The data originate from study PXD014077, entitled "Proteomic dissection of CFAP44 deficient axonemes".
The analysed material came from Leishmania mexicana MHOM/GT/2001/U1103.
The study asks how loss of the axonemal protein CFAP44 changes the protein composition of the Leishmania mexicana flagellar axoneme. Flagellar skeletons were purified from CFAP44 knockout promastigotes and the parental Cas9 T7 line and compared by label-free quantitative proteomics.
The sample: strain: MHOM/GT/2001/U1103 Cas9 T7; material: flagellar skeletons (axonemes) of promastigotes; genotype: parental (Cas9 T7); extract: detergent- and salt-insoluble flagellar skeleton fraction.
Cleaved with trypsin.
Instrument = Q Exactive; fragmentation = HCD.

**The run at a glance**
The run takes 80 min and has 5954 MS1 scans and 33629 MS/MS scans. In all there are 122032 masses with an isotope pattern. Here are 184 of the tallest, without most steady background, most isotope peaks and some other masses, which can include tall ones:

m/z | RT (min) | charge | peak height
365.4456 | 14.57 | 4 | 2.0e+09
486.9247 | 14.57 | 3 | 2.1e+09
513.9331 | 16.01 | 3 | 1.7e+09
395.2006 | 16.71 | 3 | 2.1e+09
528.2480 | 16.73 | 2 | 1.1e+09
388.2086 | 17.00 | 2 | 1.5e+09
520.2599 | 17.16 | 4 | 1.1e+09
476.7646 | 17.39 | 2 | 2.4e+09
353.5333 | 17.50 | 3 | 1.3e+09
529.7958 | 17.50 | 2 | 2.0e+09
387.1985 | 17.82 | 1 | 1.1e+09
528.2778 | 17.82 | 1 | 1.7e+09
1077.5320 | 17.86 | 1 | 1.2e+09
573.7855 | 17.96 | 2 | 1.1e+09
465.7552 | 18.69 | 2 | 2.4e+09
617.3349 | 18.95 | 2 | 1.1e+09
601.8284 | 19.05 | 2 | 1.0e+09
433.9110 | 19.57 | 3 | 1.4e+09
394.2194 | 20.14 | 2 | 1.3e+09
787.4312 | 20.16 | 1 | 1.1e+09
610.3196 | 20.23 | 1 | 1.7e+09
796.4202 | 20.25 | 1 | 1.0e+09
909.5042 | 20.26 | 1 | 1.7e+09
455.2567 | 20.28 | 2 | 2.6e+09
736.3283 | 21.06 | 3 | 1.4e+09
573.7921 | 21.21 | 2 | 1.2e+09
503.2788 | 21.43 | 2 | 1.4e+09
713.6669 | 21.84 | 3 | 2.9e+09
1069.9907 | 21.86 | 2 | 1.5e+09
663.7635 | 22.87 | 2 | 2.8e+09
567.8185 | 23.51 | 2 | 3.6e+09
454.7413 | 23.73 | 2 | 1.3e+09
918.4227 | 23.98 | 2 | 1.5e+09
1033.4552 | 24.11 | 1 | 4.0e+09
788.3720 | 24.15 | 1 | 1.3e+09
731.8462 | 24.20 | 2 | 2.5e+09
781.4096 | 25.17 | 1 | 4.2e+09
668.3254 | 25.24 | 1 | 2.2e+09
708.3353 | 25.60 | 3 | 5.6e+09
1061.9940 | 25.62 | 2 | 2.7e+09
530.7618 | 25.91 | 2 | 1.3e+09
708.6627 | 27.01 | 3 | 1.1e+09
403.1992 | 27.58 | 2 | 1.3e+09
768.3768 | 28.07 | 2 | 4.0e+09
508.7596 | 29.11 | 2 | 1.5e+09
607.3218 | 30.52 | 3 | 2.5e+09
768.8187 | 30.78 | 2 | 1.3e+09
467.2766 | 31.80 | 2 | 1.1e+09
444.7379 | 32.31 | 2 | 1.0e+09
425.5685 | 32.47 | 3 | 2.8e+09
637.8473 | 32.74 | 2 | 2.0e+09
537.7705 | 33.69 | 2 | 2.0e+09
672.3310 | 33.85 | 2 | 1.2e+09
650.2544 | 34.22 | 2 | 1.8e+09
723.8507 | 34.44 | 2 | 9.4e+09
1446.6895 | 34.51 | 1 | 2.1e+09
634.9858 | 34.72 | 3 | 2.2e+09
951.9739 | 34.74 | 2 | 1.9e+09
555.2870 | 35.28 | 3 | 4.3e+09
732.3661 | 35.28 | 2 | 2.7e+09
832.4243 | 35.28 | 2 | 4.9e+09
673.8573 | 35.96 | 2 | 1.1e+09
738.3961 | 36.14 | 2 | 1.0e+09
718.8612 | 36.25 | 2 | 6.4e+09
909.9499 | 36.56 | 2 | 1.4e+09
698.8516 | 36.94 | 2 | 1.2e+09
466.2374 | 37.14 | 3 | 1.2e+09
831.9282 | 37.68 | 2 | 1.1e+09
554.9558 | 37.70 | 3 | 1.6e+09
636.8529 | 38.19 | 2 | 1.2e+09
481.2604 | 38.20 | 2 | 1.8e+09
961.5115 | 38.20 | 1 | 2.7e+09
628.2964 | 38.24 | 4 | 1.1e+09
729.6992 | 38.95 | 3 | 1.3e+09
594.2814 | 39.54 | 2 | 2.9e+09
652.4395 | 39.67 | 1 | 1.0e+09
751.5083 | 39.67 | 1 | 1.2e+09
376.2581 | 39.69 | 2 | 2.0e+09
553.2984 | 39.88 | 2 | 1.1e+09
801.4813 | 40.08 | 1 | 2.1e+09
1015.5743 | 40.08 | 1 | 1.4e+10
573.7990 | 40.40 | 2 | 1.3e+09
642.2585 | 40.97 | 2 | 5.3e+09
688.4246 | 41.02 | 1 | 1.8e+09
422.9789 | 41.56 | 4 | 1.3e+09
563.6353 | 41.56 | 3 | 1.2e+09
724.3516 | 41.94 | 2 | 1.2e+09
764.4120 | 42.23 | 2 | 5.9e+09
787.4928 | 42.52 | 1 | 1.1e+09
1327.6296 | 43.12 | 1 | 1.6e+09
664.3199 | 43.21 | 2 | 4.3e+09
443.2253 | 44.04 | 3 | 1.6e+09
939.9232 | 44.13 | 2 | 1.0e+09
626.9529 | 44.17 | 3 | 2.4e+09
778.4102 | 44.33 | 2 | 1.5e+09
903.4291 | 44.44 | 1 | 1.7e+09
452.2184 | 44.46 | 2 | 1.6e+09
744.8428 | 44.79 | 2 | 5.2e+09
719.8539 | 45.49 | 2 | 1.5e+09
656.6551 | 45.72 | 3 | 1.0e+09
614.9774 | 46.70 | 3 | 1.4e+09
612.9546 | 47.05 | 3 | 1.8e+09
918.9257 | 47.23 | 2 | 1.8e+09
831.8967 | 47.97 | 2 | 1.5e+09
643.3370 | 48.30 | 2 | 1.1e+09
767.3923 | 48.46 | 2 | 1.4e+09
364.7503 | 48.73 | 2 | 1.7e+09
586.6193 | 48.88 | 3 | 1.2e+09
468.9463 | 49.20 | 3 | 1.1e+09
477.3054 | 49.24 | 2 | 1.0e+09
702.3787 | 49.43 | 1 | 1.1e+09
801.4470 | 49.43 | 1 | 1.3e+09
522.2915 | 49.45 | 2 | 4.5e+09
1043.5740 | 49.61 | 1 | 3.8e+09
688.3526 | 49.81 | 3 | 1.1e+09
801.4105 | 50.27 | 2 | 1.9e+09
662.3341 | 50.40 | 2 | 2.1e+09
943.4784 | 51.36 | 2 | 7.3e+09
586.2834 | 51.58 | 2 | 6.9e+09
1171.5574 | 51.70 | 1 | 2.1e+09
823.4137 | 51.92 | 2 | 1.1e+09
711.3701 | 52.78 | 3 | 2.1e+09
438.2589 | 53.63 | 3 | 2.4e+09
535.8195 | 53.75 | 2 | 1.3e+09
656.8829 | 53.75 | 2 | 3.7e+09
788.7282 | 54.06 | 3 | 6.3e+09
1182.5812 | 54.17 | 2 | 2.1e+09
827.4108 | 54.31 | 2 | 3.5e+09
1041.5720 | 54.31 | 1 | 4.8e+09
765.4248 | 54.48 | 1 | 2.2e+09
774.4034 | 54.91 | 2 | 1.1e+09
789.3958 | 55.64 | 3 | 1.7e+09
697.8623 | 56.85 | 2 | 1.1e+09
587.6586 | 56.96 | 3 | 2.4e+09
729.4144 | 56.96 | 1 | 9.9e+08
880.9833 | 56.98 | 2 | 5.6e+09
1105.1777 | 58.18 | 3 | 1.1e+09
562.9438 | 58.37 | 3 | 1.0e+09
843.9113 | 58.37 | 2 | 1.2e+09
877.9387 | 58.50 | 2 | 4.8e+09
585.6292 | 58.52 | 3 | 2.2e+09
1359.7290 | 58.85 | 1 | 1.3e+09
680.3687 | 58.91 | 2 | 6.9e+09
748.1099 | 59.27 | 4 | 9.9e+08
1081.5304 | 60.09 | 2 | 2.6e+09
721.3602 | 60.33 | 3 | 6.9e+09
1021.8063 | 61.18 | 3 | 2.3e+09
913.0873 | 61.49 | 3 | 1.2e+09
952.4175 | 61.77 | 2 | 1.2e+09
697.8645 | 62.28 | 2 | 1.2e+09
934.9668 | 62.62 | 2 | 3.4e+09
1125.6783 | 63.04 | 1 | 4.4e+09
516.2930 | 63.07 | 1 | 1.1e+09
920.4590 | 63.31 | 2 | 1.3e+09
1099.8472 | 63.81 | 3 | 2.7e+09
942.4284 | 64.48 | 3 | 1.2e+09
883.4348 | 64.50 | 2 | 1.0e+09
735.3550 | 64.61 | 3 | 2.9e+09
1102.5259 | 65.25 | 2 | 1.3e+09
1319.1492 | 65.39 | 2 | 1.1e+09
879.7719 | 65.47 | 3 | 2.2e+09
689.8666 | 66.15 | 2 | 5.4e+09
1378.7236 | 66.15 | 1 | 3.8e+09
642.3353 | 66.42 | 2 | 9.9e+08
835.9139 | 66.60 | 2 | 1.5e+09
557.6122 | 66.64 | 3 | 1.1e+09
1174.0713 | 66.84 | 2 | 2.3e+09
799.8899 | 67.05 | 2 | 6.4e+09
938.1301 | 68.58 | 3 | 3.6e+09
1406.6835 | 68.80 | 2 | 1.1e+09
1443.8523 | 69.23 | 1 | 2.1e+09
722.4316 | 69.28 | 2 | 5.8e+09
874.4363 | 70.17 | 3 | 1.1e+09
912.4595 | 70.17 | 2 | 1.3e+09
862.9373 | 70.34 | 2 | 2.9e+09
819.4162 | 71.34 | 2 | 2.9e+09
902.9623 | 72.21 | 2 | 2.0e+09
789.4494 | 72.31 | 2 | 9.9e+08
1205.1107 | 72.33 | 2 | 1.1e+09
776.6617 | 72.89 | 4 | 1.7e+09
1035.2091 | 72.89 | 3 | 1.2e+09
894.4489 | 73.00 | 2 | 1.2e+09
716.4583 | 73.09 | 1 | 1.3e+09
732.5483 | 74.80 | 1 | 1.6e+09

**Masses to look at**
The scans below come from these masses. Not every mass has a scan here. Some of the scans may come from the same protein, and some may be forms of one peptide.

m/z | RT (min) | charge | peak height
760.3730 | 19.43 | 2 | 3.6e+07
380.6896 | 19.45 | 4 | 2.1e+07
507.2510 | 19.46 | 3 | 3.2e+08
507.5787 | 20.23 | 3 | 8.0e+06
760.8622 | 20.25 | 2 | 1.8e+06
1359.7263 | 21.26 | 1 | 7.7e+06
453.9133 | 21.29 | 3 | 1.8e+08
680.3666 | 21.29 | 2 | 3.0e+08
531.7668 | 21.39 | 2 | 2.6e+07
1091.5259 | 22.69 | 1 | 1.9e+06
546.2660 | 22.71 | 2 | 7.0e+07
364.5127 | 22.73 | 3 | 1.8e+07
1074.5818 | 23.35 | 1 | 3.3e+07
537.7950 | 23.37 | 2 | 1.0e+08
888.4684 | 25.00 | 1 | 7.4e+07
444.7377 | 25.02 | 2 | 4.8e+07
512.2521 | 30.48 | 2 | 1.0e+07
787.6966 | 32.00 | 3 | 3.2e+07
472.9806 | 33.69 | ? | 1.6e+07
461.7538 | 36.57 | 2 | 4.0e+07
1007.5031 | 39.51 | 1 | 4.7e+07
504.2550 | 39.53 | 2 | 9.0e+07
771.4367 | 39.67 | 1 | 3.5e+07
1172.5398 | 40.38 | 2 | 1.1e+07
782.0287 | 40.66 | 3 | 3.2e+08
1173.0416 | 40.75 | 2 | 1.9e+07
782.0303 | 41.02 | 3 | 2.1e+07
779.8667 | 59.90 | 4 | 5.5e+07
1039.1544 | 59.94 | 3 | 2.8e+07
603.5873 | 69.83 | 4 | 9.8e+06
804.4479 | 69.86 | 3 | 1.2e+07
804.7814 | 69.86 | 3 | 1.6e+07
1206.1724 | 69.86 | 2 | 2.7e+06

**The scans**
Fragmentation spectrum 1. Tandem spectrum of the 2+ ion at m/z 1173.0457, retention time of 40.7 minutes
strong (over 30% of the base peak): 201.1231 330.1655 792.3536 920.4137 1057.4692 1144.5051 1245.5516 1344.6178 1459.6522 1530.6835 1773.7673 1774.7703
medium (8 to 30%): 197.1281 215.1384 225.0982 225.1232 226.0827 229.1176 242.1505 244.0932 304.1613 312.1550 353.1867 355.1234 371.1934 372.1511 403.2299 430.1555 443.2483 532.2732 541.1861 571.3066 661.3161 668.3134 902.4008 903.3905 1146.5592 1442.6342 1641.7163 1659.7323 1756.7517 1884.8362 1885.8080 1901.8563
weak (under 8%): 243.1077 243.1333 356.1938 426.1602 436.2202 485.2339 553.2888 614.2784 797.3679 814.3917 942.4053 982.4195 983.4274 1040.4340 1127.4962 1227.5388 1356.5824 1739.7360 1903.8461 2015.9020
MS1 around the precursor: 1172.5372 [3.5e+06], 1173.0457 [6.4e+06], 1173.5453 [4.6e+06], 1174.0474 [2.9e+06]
Best hit: TVELQNEADVTSHQMEEVER isolated at M+1 (very high)
Peak annotations: b2+ 201.1231 | internal EL-CO 215.1384 | internal SH 225.0982 | internal EL-H2O 225.1232 | internal NE-H2O 226.0827 | internal VE 229.1176 | internal LQ 242.1505 | internal QN 243.1077 | internal EL 243.1333 | internal NE 244.0932 | y2+ 304.1613 | b3-H2O+ 312.1550 | b3+ 330.1655 | internal LQN 356.1938 | internal ELQ 371.1934 | internal QNE 372.1511 | y3+ 403.2299 | internal NEAD 430.1555 | b4+ 443.2483 | internal ELQN 485.2339 | y4+ 532.2732 | b5+ 571.3066 | y10-H2O++ 614.2784 | y5+ 661.3161 | y6+ 792.3536 | b7-NH3+ 797.3679 | b7+ 814.3917 | y7-H2O+ 902.4008 | y7-NH3+ 903.3905 | y7+ 920.4137 | y16-H2O++ 942.4053 | b9-NH3+ 983.4274 | y8+ 1057.4692 | y9+ 1144.5051 | y10-H2O+ 1227.5388 | y10+ 1245.5516 | y11+ 1344.6178 | y12-NH3+ 1442.6342 | y12+ 1459.6522 | y13+ 1530.6835 | y14-H2O+ 1641.7163 | y14+ 1659.7323 | y15-NH3+ 1756.7517 | y15+ 1773.7673 | y15+ isotope 1774.7703

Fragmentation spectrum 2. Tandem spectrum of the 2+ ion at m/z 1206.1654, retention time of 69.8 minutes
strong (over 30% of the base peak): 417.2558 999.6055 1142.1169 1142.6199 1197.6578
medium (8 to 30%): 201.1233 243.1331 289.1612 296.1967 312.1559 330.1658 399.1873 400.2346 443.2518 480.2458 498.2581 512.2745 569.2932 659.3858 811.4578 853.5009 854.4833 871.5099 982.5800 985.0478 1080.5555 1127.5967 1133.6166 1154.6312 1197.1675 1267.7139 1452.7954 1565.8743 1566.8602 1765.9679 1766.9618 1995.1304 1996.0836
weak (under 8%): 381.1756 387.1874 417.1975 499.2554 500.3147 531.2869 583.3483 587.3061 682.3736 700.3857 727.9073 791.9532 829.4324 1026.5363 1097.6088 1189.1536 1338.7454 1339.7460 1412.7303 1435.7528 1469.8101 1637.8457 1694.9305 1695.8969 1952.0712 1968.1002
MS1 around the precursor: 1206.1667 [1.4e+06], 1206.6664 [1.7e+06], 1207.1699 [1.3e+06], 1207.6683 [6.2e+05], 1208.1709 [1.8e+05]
Best hit: ISLESVAELNALGDALRLENRK (high)
Peak annotations: b2+ 201.1233 | internal LE 243.1331 | b3-H2O+ 296.1967 | internal SLE-H2O 312.1559 | internal SLE 330.1658 | internal ESVA 387.1874 | y3-NH3+ 400.2346 | internal SLES 417.1975 | y3+ 417.2558 | b4+ 443.2518 | b5-H2O+ 512.2745 | y5+ 659.3858 | b7-H2O+ 682.3736 | b7+ 700.3857 | y14++ 791.9532 | b8+ 829.4324 | y8-NH3+ 982.5800 | y18++ 985.0478 | y8+ 999.6055 | y9-NH3+ 1097.6088 | b11+ 1127.5967 | y10-NH3+ 1154.6312 | precursor-H2O++ 1197.1675 | precursor-NH3++ 1197.6578 | y11-NH3+ 1267.7139 | y12-NH3+ 1338.7454 | y12-NH3+ isotope 1339.7460 | b14+ 1412.7303 | y13-NH3+ 1452.7954 | y13+ 1469.8101 | y14-NH3+ 1565.8743 | y15-NH3+ 1694.9305 | y16-NH3+ 1765.9679 | y16-NH3+ isotope 1766.9618 | y18-NH3+ 1952.0712

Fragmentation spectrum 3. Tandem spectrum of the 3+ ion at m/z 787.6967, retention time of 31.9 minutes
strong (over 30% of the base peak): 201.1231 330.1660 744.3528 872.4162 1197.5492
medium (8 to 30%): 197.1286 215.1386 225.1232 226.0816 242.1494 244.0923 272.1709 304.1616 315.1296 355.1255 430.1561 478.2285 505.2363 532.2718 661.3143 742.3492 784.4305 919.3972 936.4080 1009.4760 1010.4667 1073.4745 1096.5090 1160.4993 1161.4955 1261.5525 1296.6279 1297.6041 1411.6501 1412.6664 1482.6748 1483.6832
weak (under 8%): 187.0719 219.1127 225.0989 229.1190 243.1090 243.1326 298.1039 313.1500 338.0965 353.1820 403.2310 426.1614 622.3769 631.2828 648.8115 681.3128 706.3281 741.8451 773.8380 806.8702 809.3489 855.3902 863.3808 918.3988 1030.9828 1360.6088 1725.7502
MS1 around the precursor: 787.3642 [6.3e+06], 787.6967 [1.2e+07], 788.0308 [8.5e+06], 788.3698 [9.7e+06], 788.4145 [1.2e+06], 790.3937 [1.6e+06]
Best hit: TVELQNEADVTSHQM[Oxidation]EEVER isolated at M+1 (very high)
Peak annotations: b2+ 201.1231 | y2+ 304.1616 | internal NEA 315.1296 | b3+ 330.1660 | y3+ 403.2310 | internal NEAD 430.1561 | y4+ 532.2718 | y10++ 631.2828 | y5+ 661.3143 | y13-CH4SO++ 741.8451 | y13-CH4SO++ isotope 742.3492 | y6-CH4SO+ 744.3528 | y13++ 773.8380 | y7-CH4SO+ 872.4162 | y7-H2O+ 918.3988 | y7-H2O+ isotope 919.3972 | y7+ 936.4080 | y8-CH4SO+ 1009.4760 | y8+ 1073.4745 | y9+ 1160.4993 | y9+ isotope 1161.4955 | y10-CH4SO+ 1197.5492 | y10+ 1261.5525 | y11+ 1360.6088 | y12-CH4SO+ 1411.6501 | y13-CH4SO+ 1482.6748 | y13-CH4SO+ isotope 1483.6832

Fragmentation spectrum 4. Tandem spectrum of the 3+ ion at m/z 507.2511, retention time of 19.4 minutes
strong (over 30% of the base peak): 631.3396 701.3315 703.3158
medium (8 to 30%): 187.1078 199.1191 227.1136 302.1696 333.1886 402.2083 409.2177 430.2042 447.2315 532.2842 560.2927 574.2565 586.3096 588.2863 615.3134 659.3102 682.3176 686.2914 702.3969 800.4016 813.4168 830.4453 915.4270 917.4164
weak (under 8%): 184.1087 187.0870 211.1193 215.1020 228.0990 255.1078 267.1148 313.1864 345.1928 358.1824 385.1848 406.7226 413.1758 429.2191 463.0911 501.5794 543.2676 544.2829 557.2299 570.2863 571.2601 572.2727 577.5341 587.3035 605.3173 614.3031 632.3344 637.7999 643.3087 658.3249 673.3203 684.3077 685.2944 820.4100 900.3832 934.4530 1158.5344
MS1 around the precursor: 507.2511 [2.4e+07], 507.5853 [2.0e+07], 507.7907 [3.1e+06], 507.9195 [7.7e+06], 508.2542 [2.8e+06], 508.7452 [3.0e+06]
Best hit: RSTGWDVDRNSAR (very high)
Peak annotations: internal DV-CO 187.1078 | internal DV 215.1020 | b2-NH3+ 227.1136 | y5++ 302.1696 | y3+ 333.1886 | b3+ 345.1928 | internal RNS 358.1824 | b4-NH3+ 385.1848 | b4+ 402.2083 | y7++ 409.2177 | y4-H2O+ 429.2191 | y4-NH3+ 430.2042 | y4+ 447.2315 | precursor-NH3+++ 501.5794 | a5+ 560.2927 | b5-H2O+ 570.2863 | b5-NH3+ 571.2601 | y5-NH3+ 586.3096 | b5+ 588.2863 | b11++ 637.7999 | b12++ 673.3203 | y12++ 682.3176 | b6-H2O+ 685.2944 | b6-NH3+ 686.2914 | y6-NH3+ 701.3315 | b6+ 703.3158 | y7-NH3+ 800.4016 | b8-NH3+ 900.3832 | y8-NH3+ 915.4270 | b8+ 917.4164 | y10-NH3+ 1158.5344

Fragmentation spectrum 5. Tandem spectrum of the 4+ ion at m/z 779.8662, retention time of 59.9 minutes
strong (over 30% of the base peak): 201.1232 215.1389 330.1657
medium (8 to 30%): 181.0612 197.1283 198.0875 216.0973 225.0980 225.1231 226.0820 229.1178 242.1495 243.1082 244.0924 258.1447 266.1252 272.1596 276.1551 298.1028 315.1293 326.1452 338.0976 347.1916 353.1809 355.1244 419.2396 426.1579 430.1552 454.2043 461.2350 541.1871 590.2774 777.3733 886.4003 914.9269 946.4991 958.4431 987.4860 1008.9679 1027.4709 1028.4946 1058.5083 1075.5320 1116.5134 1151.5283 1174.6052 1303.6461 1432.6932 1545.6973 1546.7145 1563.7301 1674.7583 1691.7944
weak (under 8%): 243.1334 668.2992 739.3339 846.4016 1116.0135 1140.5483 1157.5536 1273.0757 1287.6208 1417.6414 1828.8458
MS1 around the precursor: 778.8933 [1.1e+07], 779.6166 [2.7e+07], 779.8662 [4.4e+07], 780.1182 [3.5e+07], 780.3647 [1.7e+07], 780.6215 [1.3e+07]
Best hit: TVELQNEADVTSHQMEEVERSLENAEK isolated at M+1 (moderate); alternatively TVELQ[Deamidated]NEADVTSHQMEEVERSLENAEK (very low); alternatively TVELQN[Deamidated]EADVTSHQMEEVERSLENAEK (very low)
The 1 Da shift has two readings: isotope or deamidation.
Peak annotations for the leading candidate: b2+ 201.1232 | internal EL-CO 215.1389 | internal NE-CO 216.0973 | internal SH 225.0980 | internal EL-H2O 225.1231 | internal NE-H2O 226.0820 | internal VE 229.1178 | internal LQ 242.1495 | internal QN 243.1082 | internal EL 243.1334 | internal NE 244.0924 | y2-H2O+ 258.1447 | internal HQ 266.1252 | y2+ 276.1551 | internal NEA 315.1293 | internal TSH 326.1452 | b3+ 330.1657 | y3+ 347.1916 | internal NEAD 430.1552 | internal TSHQ 454.2043 | y4+ 461.2350 | y5+ 590.2774 | y14++ 846.4016 | y15++ 914.9269 | y8+ 946.4991 | y16++ 958.4431 | y17++ 1008.9679 | y18++ 1058.5083 | y9+ 1075.5320 | y19++ 1116.0135 | y19++ isotope 1116.5134 | y20++ 1151.5283 | y10+ 1174.6052 | y22++ 1273.0757 | y11+ 1303.6461 | y12+ 1432.6932 | y13-NH3+ 1546.7145 | y13+ 1563.7301 | y14-NH3+ 1674.7583 | y14+ 1691.7944 | y15+ 1828.8458

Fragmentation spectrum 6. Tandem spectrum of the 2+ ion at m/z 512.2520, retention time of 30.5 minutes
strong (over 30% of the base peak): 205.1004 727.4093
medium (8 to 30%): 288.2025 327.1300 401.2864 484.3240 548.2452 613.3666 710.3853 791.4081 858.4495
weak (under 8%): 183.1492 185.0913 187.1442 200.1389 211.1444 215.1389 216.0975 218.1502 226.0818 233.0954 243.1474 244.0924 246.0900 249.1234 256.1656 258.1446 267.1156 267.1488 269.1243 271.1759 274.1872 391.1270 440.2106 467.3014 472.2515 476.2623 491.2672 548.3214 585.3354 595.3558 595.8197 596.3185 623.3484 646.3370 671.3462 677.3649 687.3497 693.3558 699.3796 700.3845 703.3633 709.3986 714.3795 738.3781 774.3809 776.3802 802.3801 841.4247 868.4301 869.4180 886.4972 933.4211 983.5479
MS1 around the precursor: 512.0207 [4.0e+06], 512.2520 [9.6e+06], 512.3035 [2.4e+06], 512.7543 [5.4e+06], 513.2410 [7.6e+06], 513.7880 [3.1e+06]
Best hit: TMNEM[Oxidation]IIR (very high)
Peak annotations: a2+ 205.1004 | b2+ 233.0954 | y2-NH3+ 271.1759 | y2+ 288.2025 | internal NEM[Oxidation] 391.1270 | y3+ 401.2864 | y4-CH4SO+ 484.3240 | y4+ 548.3214 | y5-CH4SO+ 613.3666 | y5+ 677.3649 | y6-CH4SO+ 727.4093 | y6-NH3+ 774.3809 | y6+ 791.4081 | y7-CH4SO+ 858.4495

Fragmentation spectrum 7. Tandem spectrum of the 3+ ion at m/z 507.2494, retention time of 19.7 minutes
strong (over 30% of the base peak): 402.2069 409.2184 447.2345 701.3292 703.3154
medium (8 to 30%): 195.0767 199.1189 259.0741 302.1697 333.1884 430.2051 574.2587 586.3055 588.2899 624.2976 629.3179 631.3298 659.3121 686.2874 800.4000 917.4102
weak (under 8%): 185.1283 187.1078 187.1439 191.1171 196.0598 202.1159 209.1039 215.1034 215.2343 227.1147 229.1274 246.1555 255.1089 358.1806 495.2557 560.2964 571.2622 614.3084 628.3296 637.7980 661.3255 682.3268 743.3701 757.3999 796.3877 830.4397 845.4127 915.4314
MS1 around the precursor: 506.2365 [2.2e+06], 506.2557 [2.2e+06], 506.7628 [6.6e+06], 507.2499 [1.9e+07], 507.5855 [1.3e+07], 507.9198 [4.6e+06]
The same precursor as scan 4 and at about the same time. The peaks in common include scan 4's b6+, b8+, b11++, y3+, y4+, y5++, y7++ and y12++.
Best hit: RSTGWDVDRNSAR (very high)
Peak annotations: internal DV-CO 187.1078 | internal DV 215.1034 | b2-NH3+ 227.1147 | y2-NH3+ 229.1274 | y2+ 246.1555 | y5++ 302.1697 | y3+ 333.1884 | internal RNS 358.1806 | b4+ 402.2069 | y7++ 409.2184 | y4-NH3+ 430.2051 | y4+ 447.2345 | a5+ 560.2964 | b5-NH3+ 571.2622 | y5-NH3+ 586.3055 | b5+ 588.2899 | b11++ 637.7980 | y12++ 682.3268 | b6-NH3+ 686.2874 | y6-NH3+ 701.3292 | b6+ 703.3154 | y7-NH3+ 800.4000 | y8-NH3+ 915.4314 | b8+ 917.4102

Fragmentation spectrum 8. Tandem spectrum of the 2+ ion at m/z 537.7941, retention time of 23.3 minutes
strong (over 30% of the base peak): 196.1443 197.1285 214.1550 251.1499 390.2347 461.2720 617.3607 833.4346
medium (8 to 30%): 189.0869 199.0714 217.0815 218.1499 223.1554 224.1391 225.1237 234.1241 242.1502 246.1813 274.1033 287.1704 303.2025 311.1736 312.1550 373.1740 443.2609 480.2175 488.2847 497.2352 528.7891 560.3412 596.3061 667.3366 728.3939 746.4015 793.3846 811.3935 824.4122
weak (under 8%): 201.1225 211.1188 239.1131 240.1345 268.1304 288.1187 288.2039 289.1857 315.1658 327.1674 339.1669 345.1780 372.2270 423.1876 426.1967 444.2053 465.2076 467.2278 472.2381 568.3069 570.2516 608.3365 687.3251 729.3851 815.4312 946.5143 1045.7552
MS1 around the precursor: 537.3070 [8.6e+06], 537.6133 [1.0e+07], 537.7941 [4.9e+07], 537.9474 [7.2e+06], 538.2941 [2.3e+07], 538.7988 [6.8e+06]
Best hit: QLSEGVASGVK (very high)
Peak annotations: internal SE-CO 189.0869 | internal SE-H2O 199.0714 | internal LS 201.1225 | a2+ 214.1550 | internal SE 217.0815 | b2-H2O+ 224.1391 | b2-NH3+ 225.1237 | b2+ 242.1502 | y2+ 246.1813 | internal SEG 274.1033 | y3+ 303.2025 | b3-H2O+ 311.1736 | b3-NH3+ 312.1550 | internal GVAS 315.1658 | y4-H2O+ 372.2270 | internal SEGV 373.1740 | y4+ 390.2347 | y5-H2O+ 443.2609 | y5+ 461.2720 | b5-H2O+ 497.2352 | precursor-H2O++ 528.7891 | y6+ 560.3412 | b6-H2O+ 596.3061 | y7+ 617.3607 | b7-H2O+ 667.3366 | y8-H2O+ 728.3939 | y8+ 746.4015 | b9-H2O+ 811.3935 | y9-H2O+ 815.4312 | y9+ 833.4346 | y10+ 946.5143

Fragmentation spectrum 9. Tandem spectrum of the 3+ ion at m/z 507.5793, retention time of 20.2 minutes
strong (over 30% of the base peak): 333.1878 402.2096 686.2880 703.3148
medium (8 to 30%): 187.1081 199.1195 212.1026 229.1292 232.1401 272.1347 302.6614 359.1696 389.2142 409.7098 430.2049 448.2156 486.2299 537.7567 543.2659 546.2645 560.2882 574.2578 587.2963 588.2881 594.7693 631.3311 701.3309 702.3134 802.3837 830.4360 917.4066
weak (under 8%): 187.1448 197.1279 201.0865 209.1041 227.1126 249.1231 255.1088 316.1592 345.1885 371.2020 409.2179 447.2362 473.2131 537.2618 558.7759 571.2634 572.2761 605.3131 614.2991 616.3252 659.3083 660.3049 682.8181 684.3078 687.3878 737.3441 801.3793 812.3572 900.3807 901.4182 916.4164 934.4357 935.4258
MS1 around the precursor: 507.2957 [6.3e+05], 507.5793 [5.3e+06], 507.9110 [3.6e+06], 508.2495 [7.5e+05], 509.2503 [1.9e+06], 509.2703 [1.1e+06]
Against scan 4, this peptide measures about 0.98 Da heavier. Recurring here: that scan's b3+, b4+, b5+, b6+, b8+ and y3+. Shifted by that mass, divided by the ion's charge: that scan's y4+ to 448.2156, y5++ to 302.6614, y7++ to 409.7098, y12++ to 682.8181.
Best hit: RSTGWDVDRN[Deamidated]SAR (very high)
Peak annotations: b2-NH3+ 227.1126 | y2-NH3+ 229.1292 | internal DR 272.1347 | y5++ 302.6614 | y3-NH3+ 316.1592 | y3+ 333.1878 | b3+ 345.1885 | internal RN[Deamidated]S 359.1696 | internal VDR 371.2020 | b4+ 402.2096 | y7++ 409.7098 | y4-H2O+ 430.2049 | y4+ 448.2156 | internal DVDR 486.2299 | b9++ 537.2618 | b5-NH3+ 571.2634 | y5-NH3+ 587.2963 | b5+ 588.2881 | b10++ 594.7693 | y12++ 682.8181 | b6-NH3+ 686.2880 | y6-H2O+ 701.3309 | y6-NH3+ 702.3134 | b6+ 703.3148 | y7-NH3+ 801.3793 | b7+ 802.3837 | b8-NH3+ 900.3807 | y8-NH3+ 916.4164 | b8+ 917.4066

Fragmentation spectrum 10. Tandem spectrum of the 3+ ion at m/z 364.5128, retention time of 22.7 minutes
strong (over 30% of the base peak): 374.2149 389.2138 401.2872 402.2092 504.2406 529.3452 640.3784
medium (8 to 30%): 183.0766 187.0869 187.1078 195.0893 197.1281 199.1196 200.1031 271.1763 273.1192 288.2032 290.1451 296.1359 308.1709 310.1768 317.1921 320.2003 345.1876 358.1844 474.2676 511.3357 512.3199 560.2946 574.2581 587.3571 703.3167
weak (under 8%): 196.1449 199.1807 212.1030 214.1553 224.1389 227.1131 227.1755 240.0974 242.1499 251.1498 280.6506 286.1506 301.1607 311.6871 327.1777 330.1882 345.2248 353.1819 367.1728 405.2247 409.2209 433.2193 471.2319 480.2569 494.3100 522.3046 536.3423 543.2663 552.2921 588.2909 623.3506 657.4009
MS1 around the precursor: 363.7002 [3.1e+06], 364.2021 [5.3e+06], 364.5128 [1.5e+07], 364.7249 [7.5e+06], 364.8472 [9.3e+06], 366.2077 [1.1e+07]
Compared with scan 7, this peptide measures about 428.21 Da lighter. The peaks in common include that scan's b4+, b5+ and b6+.
Best hit: RSTGWDVDR (very high)
Peak annotations: b2-NH3+ 227.1131 | y2-NH3+ 273.1192 | y2+ 290.1451 | a3+ 317.1921 | b3-H2O+ 327.1777 | b3+ 345.1876 | a4+ 374.2149 | y3+ 389.2138 | b4+ 402.2092 | y4+ 504.2406 | a5+ 560.2946 | b5+ 588.2909 | b6+ 703.3167

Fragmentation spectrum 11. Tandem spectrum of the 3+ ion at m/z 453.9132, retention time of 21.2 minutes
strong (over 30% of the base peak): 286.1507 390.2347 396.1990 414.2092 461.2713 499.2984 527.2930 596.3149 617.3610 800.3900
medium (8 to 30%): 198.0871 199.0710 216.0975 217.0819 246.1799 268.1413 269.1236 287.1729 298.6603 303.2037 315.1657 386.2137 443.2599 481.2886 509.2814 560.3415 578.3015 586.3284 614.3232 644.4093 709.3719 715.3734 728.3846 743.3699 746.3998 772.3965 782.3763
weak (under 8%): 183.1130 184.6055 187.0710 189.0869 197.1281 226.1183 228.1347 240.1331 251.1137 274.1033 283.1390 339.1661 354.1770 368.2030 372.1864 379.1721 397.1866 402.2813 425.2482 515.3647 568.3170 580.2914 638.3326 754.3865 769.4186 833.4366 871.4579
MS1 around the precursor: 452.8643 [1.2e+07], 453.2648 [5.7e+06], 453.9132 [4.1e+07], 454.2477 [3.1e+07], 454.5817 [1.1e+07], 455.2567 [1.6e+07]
Relative to scan 8, the neutral mass is about 285.14 Da heavier. The peaks in common include that scan's y2+, y3+, y4+, y5+, y6+, y7+, y8+ and y9+. Shifted by that mass: that scan's b2+ to 527.2930 (b4+ here).
Best hit: ERQLSEGVASGVK (very high)
Peak annotations: internal EG 187.0710 | internal SE-CO 189.0869 | internal ASG-H2O 198.0871 | internal SE-H2O 199.0710 | internal ASG 216.0975 | internal SE 217.0819 | internal GVA 228.1347 | y2+ 246.1799 | b2-H2O+ 268.1413 | b2-NH3+ 269.1236 | internal SEG 274.1033 | b2+ 286.1507 | b5-H2O++ 298.6603 | y3+ 303.2037 | internal GVAS 315.1657 | b6++ 372.1864 | a3+ 386.2137 | y4+ 390.2347 | b3-H2O+ 396.1990 | b3-NH3+ 397.1866 | b3+ 414.2092 | y5-H2O+ 443.2599 | y5+ 461.2713 | a4+ 499.2984 | b4-H2O+ 509.2814 | b4+ 527.2930 | y6+ 560.3415 | a5+ 586.3284 | b5-H2O+ 596.3149 | b5+ 614.3232 | y7+ 617.3610 | a6+ 715.3734 | b6+ 743.3699 | y8+ 746.3998 | a7+ 772.3965 | b7-H2O+ 782.3763 | b7+ 800.3900 | y9+ 833.4366

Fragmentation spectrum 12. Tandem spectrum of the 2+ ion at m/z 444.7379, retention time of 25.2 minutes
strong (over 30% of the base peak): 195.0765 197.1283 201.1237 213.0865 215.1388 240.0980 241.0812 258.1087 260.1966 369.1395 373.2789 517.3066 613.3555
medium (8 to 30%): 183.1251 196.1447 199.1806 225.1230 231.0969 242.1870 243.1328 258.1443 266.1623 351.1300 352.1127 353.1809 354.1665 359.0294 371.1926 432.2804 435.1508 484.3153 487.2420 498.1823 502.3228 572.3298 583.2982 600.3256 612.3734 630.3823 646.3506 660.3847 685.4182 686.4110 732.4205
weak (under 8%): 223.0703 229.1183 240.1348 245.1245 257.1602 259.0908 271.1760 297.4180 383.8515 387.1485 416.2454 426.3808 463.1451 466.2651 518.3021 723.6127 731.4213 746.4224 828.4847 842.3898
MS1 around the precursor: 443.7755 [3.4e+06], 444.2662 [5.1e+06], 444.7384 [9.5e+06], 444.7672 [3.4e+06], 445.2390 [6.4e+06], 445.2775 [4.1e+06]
Best hit: EEQELLK (high)
Peak annotations: a2+ 231.0969 | b2-H2O+ 241.0812 | y2-H2O+ 242.1870 | b2+ 259.0908 | y2+ 260.1966 | internal QEL-H2O 353.1809 | b3-H2O+ 369.1395 | internal QEL 371.1926 | y3+ 373.2789 | b3+ 387.1485 | y4-H2O+ 484.3153 | b4-H2O+ 498.1823 | y4+ 502.3228 | y5-H2O+ 612.3734 | y5-NH3+ 613.3555 | y5+ 630.3823
Looks chimeric with: RAAMGIIR/2 at m/z 444.27, with b5+ 487.2420 | b6+ 600.3256 | y6+ 660.3847 | y7+ 731.4213

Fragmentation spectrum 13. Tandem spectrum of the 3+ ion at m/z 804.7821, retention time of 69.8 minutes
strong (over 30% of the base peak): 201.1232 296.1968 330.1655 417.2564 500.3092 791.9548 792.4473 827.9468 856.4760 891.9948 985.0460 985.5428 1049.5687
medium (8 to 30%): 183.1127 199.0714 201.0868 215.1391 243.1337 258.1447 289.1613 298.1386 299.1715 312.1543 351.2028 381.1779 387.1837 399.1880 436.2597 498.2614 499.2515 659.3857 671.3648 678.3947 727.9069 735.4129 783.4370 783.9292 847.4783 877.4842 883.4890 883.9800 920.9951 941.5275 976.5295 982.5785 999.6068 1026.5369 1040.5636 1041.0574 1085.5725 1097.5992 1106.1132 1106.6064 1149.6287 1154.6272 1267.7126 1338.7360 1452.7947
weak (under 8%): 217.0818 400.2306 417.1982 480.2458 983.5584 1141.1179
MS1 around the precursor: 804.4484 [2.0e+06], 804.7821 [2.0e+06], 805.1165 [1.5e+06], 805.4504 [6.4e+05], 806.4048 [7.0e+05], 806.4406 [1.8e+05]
Best hit: ISLESVAELNALGDALRLENRK isolated at M+1 (very high)
Peak annotations: b2-H2O+ 183.1127 | internal ES-H2O 199.0714 | internal AE 201.0868 | b2+ 201.1232 | internal LE-CO 215.1391 | internal ES 217.0818 | internal LE 243.1337 | internal SVA 258.1447 | b3-H2O+ 296.1968 | internal LNA 299.1715 | internal SLE-H2O 312.1543 | internal SLE 330.1655 | y3-NH3+ 400.2306 | internal SLES 417.1982 | y3+ 417.2564 | y8++ 500.3092 | y5+ 659.3857 | y12++ 678.3947 | y13++ 735.4129 | y14-NH3++ 783.4370 | y14++ 791.9548 | y15-H2O++ 847.4783 | y15++ 856.4760 | y16-NH3++ 883.4890 | y16++ 891.9948 | y17++ 941.5275 | y18-NH3++ 976.5295 | y8-NH3+ 982.5785 | y18++ 985.0460 | y18++ isotope 985.5428 | y8+ 999.6068 | y19-H2O++ 1040.5636 | y19-NH3++ 1041.0574 | y19++ 1049.5687 | y9-NH3+ 1097.5992 | y20++ 1106.1132 | y20++ isotope 1106.6064 | y21-NH3++ 1141.1179 | y21++ 1149.6287 | y10-NH3+ 1154.6272 | y11-NH3+ 1267.7126 | y12-NH3+ 1338.7360 | y13-NH3+ 1452.7947

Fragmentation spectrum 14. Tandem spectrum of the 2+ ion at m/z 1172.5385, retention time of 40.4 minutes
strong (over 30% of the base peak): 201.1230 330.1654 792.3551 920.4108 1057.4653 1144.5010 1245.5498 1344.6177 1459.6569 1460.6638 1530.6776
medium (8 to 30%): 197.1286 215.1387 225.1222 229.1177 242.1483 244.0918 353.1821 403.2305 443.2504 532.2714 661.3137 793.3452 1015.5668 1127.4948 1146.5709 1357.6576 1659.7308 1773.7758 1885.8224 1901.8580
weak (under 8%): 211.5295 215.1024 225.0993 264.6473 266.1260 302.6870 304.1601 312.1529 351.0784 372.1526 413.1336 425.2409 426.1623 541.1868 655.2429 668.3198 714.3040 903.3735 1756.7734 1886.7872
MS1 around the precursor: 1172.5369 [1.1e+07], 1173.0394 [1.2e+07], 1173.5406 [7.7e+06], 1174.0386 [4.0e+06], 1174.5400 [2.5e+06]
Best hit: TVELQNEADVTSHQMEEVER (very high)
Peak annotations: b2+ 201.1230 | internal DV 215.1024 | internal SH 225.0993 | internal VE 229.1177 | internal LQ 242.1483 | internal NE 244.0918 | internal HQ 266.1260 | y2+ 304.1601 | b3-H2O+ 312.1529 | b3+ 330.1654 | internal QNE 372.1526 | y3+ 403.2305 | b4-H2O+ 425.2409 | b4+ 443.2504 | y4+ 532.2714 | y5+ 661.3137 | b6-NH3+ 668.3198 | y6+ 792.3551 | y7-NH3+ 903.3735 | y7+ 920.4108 | y8+ 1057.4653 | y9+ 1144.5010 | y10+ 1245.5498 | y11+ 1344.6177 | y12+ 1459.6569 | y12+ isotope 1460.6638 | y13+ 1530.6776 | y14+ 1659.7308 | y15+ 1773.7758

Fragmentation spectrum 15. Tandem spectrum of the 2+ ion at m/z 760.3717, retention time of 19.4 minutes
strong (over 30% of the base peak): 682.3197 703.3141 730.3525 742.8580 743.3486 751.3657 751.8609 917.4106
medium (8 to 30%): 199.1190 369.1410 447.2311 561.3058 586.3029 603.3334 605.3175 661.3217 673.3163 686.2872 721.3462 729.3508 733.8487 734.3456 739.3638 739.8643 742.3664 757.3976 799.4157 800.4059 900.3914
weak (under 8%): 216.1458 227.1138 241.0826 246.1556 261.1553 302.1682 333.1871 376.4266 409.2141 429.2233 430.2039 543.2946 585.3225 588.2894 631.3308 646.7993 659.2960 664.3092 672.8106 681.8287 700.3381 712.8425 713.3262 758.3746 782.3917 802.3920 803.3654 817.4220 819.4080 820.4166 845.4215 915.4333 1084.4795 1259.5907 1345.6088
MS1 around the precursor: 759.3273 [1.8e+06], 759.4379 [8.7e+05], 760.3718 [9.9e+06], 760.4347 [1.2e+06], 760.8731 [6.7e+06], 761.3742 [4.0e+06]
Same neutral mass as scan 7, in a different charge state and at about the same time. Recurring here: scan 7's b5+, b6+, b8+, y2+, y3+, y4+, y7++ and y12++.
Best hit: RSTGWDVDRNSAR (very high)
Peak annotations: a2+ 216.1458 | b2-NH3+ 227.1138 | y2+ 246.1556 | y3+ 333.1871 | y7++ 409.2141 | y4-H2O+ 429.2233 | y4-NH3+ 430.2039 | y4+ 447.2311 | y5-H2O+ 585.3225 | y5-NH3+ 586.3029 | b5+ 588.2894 | y5+ 603.3334 | b12-H2O++ 664.3092 | b12++ 673.3163 | y12++ 682.3197 | b6-NH3+ 686.2872 | y6-H2O+ 700.3381 | b6+ 703.3141 | precursor-H2O++ 751.3657 | precursor-NH3++ 751.8609 | y7-H2O+ 799.4157 | y7-NH3+ 800.4059 | b7+ 802.3920 | y7+ 817.4220 | b8-NH3+ 900.3914 | y8-NH3+ 915.4333 | b8+ 917.4106 | y11-NH3+ 1259.5907 | b12+ 1345.6088

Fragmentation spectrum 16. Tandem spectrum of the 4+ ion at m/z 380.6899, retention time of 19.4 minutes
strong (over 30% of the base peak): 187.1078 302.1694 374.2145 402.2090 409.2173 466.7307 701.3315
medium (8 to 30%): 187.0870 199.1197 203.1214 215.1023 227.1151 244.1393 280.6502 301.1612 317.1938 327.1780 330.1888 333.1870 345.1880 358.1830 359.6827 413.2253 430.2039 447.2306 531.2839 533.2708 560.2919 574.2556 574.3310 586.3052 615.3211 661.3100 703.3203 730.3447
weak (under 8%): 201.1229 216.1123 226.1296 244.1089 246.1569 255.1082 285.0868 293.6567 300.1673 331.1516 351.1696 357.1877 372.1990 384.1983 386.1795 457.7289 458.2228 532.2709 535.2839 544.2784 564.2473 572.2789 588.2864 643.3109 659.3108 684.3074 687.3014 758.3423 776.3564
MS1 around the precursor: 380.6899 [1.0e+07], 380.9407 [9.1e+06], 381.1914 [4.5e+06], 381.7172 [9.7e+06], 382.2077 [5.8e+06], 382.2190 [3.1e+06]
The same neutral mass as scan 4, at another charge and at about the same time. Shared peaks include scan 4's b3+, b4+, b5+, b6+, y3+, y4+, y5++ and y7++.
Best hit: RSTGWDVDRNSAR (very high)
Peak annotations: internal DV-CO 187.1078 | internal DV 215.1023 | internal GW-CO 216.1123 | b2-H2O+ 226.1296 | b2-NH3+ 227.1151 | internal GW 244.1089 | b2+ 244.1393 | y2+ 246.1569 | y5-NH3++ 293.6567 | y5++ 302.1694 | a3+ 317.1938 | b3-H2O+ 327.1780 | y3+ 333.1870 | b3+ 345.1880 | y6-NH3++ 351.1696 | internal RNS 358.1830 | y6++ 359.6827 | a4+ 374.2145 | b4-H2O+ 384.1983 | internal DRN 386.1795 | b4+ 402.2090 | y7++ 409.2173 | y4-NH3+ 430.2039 | y4+ 447.2306 | y8-H2O++ 457.7289 | y8++ 466.7307 | a5+ 560.2919 | y5-NH3+ 586.3052 | b5+ 588.2864 | y6-NH3+ 701.3315 | b6+ 703.3203

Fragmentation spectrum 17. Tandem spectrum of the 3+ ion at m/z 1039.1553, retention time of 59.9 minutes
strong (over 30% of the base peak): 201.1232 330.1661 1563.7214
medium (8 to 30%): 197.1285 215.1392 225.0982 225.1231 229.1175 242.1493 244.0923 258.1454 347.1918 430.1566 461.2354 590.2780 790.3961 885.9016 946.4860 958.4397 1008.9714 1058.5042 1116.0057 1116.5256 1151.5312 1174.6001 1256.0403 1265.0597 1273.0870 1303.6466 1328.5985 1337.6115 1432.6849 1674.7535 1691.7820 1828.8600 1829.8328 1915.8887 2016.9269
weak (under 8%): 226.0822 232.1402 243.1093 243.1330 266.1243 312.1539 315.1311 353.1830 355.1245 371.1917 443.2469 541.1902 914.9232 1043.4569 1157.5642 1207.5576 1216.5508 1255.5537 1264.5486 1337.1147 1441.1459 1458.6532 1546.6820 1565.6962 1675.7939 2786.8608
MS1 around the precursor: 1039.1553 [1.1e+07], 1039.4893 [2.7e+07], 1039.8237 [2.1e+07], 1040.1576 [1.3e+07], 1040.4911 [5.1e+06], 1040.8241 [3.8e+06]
Relative to scan 14, this peptide measures about 771.38 Da heavier. The peaks in common include scan 14's b2+, b3+ and b4+. Shifted by that mass: scan 14's y3+ to 1174.6001 (y10+ here), y4+ to 1303.6466 (y11+ here), y5+ to 1432.6849 (y12+ here), y6+ to 1563.7214 (y13+ here), y7+ to 1691.7820 (y14+ here).
Best hit: TVELQNEADVTSHQMEEVERSLENAEK (very high)
Peak annotations: b2+ 201.1232 | internal EL-CO 215.1392 | internal SH 225.0982 | internal EL-H2O 225.1231 | internal NE-H2O 226.0822 | internal VE 229.1175 | internal LQ 242.1493 | internal QN 243.1093 | internal EL 243.1330 | internal NE 244.0923 | y2-H2O+ 258.1454 | internal HQ 266.1243 | b3-H2O+ 312.1539 | internal NEA 315.1311 | b3+ 330.1661 | y3+ 347.1918 | internal ELQ-H2O 353.1830 | internal ELQ 371.1917 | internal NEAD 430.1566 | b4+ 443.2469 | y4+ 461.2354 | y5+ 590.2780 | y7+ 790.3961 | y15++ 914.9232 | y8+ 946.4860 | y16++ 958.4397 | y17++ 1008.9714 | y18++ 1058.5042 | y19++ 1116.0057 | y20++ 1151.5312 | y10-NH3+ 1157.5642 | y10+ 1174.6001 | y21-NH3++ 1207.5576 | y22-NH3++ 1264.5486 | y22-NH3++ isotope 1265.0597 | y22++ 1273.0870 | y11+ 1303.6466 | y23-NH3++ 1328.5985 | y23++ 1337.1147 | y23++ isotope 1337.6115 | y12+ 1432.6849 | y13-NH3+ 1546.6820 | y13+ 1563.7214 | y14-NH3+ 1674.7535 | y14+ 1691.7820 | y15+ 1828.8600 | y16+ 1915.8887 | y17+ 2016.9269

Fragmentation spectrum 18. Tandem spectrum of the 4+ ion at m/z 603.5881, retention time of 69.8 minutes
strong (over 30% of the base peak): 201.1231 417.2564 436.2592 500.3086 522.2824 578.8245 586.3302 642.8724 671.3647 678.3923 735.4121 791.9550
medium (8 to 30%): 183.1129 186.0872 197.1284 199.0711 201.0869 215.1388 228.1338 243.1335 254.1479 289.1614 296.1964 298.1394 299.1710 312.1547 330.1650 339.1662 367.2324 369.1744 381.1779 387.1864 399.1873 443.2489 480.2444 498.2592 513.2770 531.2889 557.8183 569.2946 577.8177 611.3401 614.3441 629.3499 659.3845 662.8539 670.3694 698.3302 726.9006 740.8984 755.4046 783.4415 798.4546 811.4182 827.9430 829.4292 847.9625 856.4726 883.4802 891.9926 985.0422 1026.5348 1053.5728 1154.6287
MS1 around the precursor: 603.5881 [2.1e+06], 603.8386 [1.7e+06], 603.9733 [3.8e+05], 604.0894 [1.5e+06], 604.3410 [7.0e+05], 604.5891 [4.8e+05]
Same neutral mass as scan 2, in a different charge state and at about the same time. Shared peaks include scan 2's b2+, b4+, b8+, y3+, y5+, y14++ and y18++.
Best hit: ISLESVAELNALGDALRLENRK (very high)
Peak annotations: b2-H2O+ 183.1129 | internal NA 186.0872 | internal AE 201.0869 | b2+ 201.1231 | internal LE-CO 215.1388 | internal LN 228.1338 | internal LE 243.1335 | b3-H2O+ 296.1964 | internal LNA 299.1710 | internal SLE-H2O 312.1547 | internal SLE 330.1650 | internal ESVA 387.1864 | y3+ 417.2564 | b4+ 443.2489 | y8++ 500.3086 | internal RLEN 513.2770 | y9++ 557.8183 | y10-NH3++ 577.8177 | y10++ 586.3302 | b6-H2O+ 611.3401 | b6+ 629.3499 | y11++ 642.8724 | y5+ 659.3845 | y12++ 678.3923 | y13-NH3++ 726.9006 | y13++ 735.4121 | y14-NH3++ 783.4415 | y14++ 791.9550 | y6-NH3+ 798.4546 | b8-H2O+ 811.4182 | b8+ 829.4292 | y15-NH3++ 847.9625 | y15++ 856.4726 | y16-NH3++ 883.4802 | y16++ 891.9926 | y18++ 985.0422 | y10-NH3+ 1154.6287

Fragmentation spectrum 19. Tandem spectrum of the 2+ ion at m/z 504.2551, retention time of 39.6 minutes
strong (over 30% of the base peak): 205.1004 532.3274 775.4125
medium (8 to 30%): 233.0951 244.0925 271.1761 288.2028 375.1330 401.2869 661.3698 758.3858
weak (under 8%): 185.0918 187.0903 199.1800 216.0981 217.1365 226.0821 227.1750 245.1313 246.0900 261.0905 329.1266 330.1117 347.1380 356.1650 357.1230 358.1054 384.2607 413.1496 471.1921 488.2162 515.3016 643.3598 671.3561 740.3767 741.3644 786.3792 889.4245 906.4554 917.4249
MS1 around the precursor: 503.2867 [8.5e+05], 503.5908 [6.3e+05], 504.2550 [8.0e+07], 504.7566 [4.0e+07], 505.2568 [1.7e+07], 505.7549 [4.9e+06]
Against scan 6, this peptide measures about 15.99 Da lighter. Recurring here: that scan's b2+, y2+ and y3+. Moved by the same mass: scan 6's y4+ to 532.3274, y5+ to 661.3698, y6+ to 775.4125.
Best hit: TMNEMIIR (very high)
Peak annotations: internal II-CO 199.1800 | a2+ 205.1004 | internal NE-CO 216.0981 | internal MI-CO 217.1365 | internal NE-H2O 226.0821 | internal II 227.1750 | b2+ 233.0951 | internal NE 244.0925 | internal MI 245.1313 | internal MN 246.0900 | internal EM 261.0905 | y2-NH3+ 271.1761 | y2+ 288.2028 | b3-H2O+ 329.1266 | b3-NH3+ 330.1117 | b3+ 347.1380 | internal MNE-H2O 357.1230 | internal MNE 375.1330 | y3-NH3+ 384.2607 | y3+ 401.2869 | internal NEMI 488.2162 | y4-NH3+ 515.3016 | y4+ 532.3274 | y5-H2O+ 643.3598 | y5+ 661.3698 | y6-NH3+ 758.3858 | y6+ 775.4125 | y7-NH3+ 889.4245 | y7+ 906.4554

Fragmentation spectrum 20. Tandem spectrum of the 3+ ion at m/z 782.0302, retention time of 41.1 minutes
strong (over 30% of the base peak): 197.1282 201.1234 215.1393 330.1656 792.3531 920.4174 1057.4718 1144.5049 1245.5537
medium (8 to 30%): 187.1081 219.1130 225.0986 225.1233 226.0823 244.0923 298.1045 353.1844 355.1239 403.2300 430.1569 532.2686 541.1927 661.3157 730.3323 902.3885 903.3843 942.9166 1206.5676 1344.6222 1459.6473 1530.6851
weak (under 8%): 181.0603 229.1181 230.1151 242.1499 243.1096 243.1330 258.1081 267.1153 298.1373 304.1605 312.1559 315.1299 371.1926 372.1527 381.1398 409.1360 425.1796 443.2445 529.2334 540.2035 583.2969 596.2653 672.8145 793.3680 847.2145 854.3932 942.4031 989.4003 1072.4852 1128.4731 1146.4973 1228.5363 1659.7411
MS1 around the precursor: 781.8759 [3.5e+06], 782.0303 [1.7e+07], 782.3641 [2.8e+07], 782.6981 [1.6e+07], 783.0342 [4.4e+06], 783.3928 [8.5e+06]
The same neutral mass as scan 14, at another charge. The peaks in common include scan 14's y7+, y8+, y9+, y10+, y11+, y12+, y13+ and y14+.
Best hit: TVELQNEADVTSHQMEEVER (very high)
Peak annotations: b2+ 201.1234 | internal EL-CO 215.1393 | internal SH 225.0986 | internal EL-H2O 225.1233 | internal NE-H2O 226.0823 | internal VE 229.1181 | internal LQ 242.1499 | internal QN 243.1096 | internal EL 243.1330 | internal NE 244.0923 | y2+ 304.1605 | b3-H2O+ 312.1559 | internal NEA 315.1299 | b3+ 330.1656 | internal ELQ-H2O 353.1844 | internal ELQ 371.1926 | internal QNE 372.1527 | y3+ 403.2300 | internal NEAD 430.1569 | y4+ 532.2686 | y5+ 661.3157 | y11++ 672.8145 | y12++ 730.3323 | y6+ 792.3531 | y7-NH3+ 903.3843 | y7+ 920.4174 | y8+ 1057.4718 | y18++ 1072.4852 | y9+ 1144.5049 | y10-NH3+ 1228.5363 | y10+ 1245.5537 | y11+ 1344.6222 | y12+ 1459.6473 | y13+ 1530.6851 | y14+ 1659.7411

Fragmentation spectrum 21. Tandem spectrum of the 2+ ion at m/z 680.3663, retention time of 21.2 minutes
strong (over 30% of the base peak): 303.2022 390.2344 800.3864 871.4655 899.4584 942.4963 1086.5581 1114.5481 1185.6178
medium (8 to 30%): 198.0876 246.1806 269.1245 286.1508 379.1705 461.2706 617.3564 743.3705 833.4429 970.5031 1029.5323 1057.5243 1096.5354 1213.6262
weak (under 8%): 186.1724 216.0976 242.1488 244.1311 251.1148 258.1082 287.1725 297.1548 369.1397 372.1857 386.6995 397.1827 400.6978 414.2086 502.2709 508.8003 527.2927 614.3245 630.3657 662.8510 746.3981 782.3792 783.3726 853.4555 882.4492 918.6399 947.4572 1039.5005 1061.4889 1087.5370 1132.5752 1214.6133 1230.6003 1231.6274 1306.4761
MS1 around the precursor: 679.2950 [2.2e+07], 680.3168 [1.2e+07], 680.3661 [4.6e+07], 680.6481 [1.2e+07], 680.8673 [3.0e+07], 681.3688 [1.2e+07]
Same neutral mass as scan 11, at another charge and at about the same time. Shared peaks include scan 11's b7+, y2+, y3+, y4+, y5+, y7+, y8+ and y9+.
Best hit: ERQLSEGVASGVK (very high)
Peak annotations: internal ASG-H2O 198.0876 | internal ASG 216.0976 | internal QL 242.1488 | internal SGV 244.1311 | y2+ 246.1806 | b2-NH3+ 269.1245 | b2+ 286.1508 | y3+ 303.2022 | b6++ 372.1857 | y4+ 390.2344 | b3-NH3+ 397.1827 | b7++ 400.6978 | b3+ 414.2086 | y5+ 461.2706 | b4+ 527.2927 | b5+ 614.3245 | y7+ 617.3564 | b6+ 743.3705 | y8+ 746.3981 | b7-H2O+ 782.3792 | b7+ 800.3864 | y9+ 833.4429 | a8+ 871.4655 | b8+ 899.4584 | a10+ 1029.5323 | b10+ 1057.5243 | a11+ 1086.5581 | b11-H2O+ 1096.5354 | b11+ 1114.5481

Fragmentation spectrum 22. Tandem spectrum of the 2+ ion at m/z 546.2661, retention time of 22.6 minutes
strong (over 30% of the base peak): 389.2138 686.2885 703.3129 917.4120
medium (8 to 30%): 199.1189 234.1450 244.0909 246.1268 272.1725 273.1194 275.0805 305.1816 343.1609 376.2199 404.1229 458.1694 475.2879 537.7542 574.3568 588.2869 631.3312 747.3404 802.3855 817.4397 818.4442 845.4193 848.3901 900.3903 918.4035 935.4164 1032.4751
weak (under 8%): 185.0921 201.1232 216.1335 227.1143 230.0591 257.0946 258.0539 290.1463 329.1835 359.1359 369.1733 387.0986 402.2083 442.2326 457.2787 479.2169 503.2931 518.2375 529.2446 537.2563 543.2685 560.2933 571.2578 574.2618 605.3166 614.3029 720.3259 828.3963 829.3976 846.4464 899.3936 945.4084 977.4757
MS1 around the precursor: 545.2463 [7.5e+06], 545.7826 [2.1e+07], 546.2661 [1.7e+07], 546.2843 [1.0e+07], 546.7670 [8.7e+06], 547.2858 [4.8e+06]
Same neutral mass as scan 10, in a different charge state and at about the same time. The peaks in common include scan 10's b4+, b5+, b6+, y2+ and y3+.
Best hit: RSTGWDVDR (very high)
Peak annotations: b2-NH3+ 227.1143 | y2-NH3+ 273.1194 | y2+ 290.1463 | b6-H2O++ 343.1609 | internal GWD 359.1359 | y3+ 389.2138 | b4+ 402.2083 | precursor-H2O++ 537.2563 | precursor-NH3++ 537.7542 | a5+ 560.2933 | b5-NH3+ 571.2578 | b5+ 588.2869 | b6-NH3+ 686.2885 | b6+ 703.3129 | y6+ 747.3404 | b7+ 802.3855 | y7+ 848.3901 | b8-H2O+ 899.3936 | b8-NH3+ 900.3903 | b8+ 917.4120 | y8-NH3+ 918.4035 | y8+ 935.4164

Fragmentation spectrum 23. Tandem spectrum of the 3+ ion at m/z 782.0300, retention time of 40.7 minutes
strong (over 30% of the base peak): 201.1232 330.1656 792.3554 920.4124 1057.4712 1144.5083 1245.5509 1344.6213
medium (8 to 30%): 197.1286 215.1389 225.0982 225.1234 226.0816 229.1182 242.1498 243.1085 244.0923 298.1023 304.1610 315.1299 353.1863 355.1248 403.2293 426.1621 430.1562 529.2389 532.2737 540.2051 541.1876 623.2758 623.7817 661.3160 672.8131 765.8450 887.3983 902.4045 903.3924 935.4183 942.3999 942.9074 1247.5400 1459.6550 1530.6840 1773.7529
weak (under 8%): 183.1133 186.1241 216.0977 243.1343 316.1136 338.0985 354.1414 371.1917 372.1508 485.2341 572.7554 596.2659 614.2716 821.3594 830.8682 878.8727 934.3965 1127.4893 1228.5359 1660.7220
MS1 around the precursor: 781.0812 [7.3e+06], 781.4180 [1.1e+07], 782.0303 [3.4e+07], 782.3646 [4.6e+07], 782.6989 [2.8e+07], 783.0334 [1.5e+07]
The same precursor as scan 20 and at about the same time. The peaks in common include that scan's y7+, y8+, y9+, y10+, y11+, y11++, y12+ and y13+.
Best hit: TVELQNEADVTSHQMEEVER (very high)
Peak annotations: b2-H2O+ 183.1133 | b2+ 201.1232 | internal EL-CO 215.1389 | internal NE-CO 216.0977 | internal SH 225.0982 | internal EL-H2O 225.1234 | internal NE-H2O 226.0816 | internal VE 229.1182 | internal LQ 242.1498 | internal QN 243.1085 | internal EL 243.1343 | internal NE 244.0923 | internal EAD-H2O 298.1023 | y2+ 304.1610 | internal NEA 315.1299 | internal EAD 316.1136 | b3+ 330.1656 | internal QNE-H2O 354.1414 | internal ELQ 371.1917 | internal QNE 372.1508 | y3+ 403.2293 | internal NEAD 430.1562 | internal ELQN 485.2341 | y8++ 529.2389 | y4+ 532.2737 | y9++ 572.7554 | y10-H2O++ 614.2716 | y10++ 623.2758 | y10++ isotope 623.7817 | y5+ 661.3160 | y11++ 672.8131 | y13++ 765.8450 | y6+ 792.3554 | y14-H2O++ 821.3594 | y15-NH3++ 878.8727 | y7-H2O+ 902.4045 | y7-NH3+ 903.3924 | y7+ 920.4124 | y16-NH3++ 942.9074 | y8+ 1057.4712 | y9+ 1144.5083 | y10-NH3+ 1228.5359 | y10+ 1245.5509 | y11+ 1344.6213 | y12+ 1459.6550 | y13+ 1530.6840 | y15+ 1773.7529

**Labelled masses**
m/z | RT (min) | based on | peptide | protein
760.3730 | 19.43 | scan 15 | RSTGWDVDRNSAR | Uncharacterized protein (E9AW08)
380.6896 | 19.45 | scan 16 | RSTGWDVDRNSAR | Uncharacterized protein (E9AW08)
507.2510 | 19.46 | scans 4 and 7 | RSTGWDVDRNSAR | Uncharacterized protein (E9AW08)
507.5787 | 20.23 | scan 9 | RSTGWDVDRN[Deamidated]SAR | Uncharacterized protein (E9AW08)
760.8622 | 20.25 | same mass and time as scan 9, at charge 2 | RSTGWDVDRN[Deamidated]SAR | Uncharacterized protein (E9AW08)
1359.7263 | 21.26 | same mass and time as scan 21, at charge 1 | ERQLSEGVASGVK | Uncharacterized protein (E9AW08)
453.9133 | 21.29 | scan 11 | ERQLSEGVASGVK | Uncharacterized protein (E9AW08)
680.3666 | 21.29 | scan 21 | ERQLSEGVASGVK | Uncharacterized protein (E9AW08)
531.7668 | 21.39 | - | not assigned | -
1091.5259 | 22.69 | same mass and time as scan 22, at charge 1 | RSTGWDVDR | Uncharacterized protein (E9AW08)
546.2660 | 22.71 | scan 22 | RSTGWDVDR | Uncharacterized protein (E9AW08)
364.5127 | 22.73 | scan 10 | RSTGWDVDR | Uncharacterized protein (E9AW08)
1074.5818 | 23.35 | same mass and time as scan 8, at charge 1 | QLSEGVASGVK | Uncharacterized protein (E9AW08)
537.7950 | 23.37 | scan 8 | QLSEGVASGVK | Uncharacterized protein (E9AW08)
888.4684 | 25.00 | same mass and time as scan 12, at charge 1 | EEQELLK | Uncharacterized protein (E9AW08)
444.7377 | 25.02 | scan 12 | EEQELLK | Uncharacterized protein (E9AW08)
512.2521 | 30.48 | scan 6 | TMNEM[Oxidation]IIR | Uncharacterized protein (E9AW08)
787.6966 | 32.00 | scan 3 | TVELQNEADVTSHQM[Oxidation]EEVER isolated at M+1 | Uncharacterized protein (E9AW08)
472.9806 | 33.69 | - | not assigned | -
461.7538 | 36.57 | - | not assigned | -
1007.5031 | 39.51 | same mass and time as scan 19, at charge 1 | TMNEMIIR | Uncharacterized protein (E9AW08)
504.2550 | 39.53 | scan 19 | TMNEMIIR | Uncharacterized protein (E9AW08)
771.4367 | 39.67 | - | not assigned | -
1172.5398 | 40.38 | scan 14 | TVELQNEADVTSHQMEEVER | Uncharacterized protein (E9AW08)
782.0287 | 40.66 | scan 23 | TVELQNEADVTSHQMEEVER | Uncharacterized protein (E9AW08)
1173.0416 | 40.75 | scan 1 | TVELQNEADVTSHQMEEVER isolated at M+1 | Uncharacterized protein (E9AW08)
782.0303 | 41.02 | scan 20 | TVELQNEADVTSHQMEEVER | Uncharacterized protein (E9AW08)
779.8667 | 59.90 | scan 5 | TVELQNEADVTSHQMEEVERSLENAEK isolated at M+1 (uncertain) | Uncharacterized protein (E9AW08)
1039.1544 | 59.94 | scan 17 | TVELQNEADVTSHQMEEVERSLENAEK | Uncharacterized protein (E9AW08)
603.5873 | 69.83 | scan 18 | ISLESVAELNALGDALRLENRK | Uncharacterized protein (E9AW08)
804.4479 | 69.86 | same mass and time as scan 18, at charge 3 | ISLESVAELNALGDALRLENRK | Uncharacterized protein (E9AW08)
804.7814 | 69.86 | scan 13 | ISLESVAELNALGDALRLENRK isolated at M+1 | Uncharacterized protein (E9AW08)
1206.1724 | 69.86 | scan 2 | ISLESVAELNALGDALRLENRK | Uncharacterized protein (E9AW08)

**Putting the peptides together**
- Scans 1, 2, 3, 4, 5, 6, 7, 8, 9, 10, 11, 12, 13, 14, 15, 16, 17, 18, 19, 20, 21, 22 and 23: 9 peptides of Uncharacterized protein (LMXM_23_0080, E9AW08). These scans cover residues 46-52, 56-63, 66-127 and 134-146 of its 419 residues.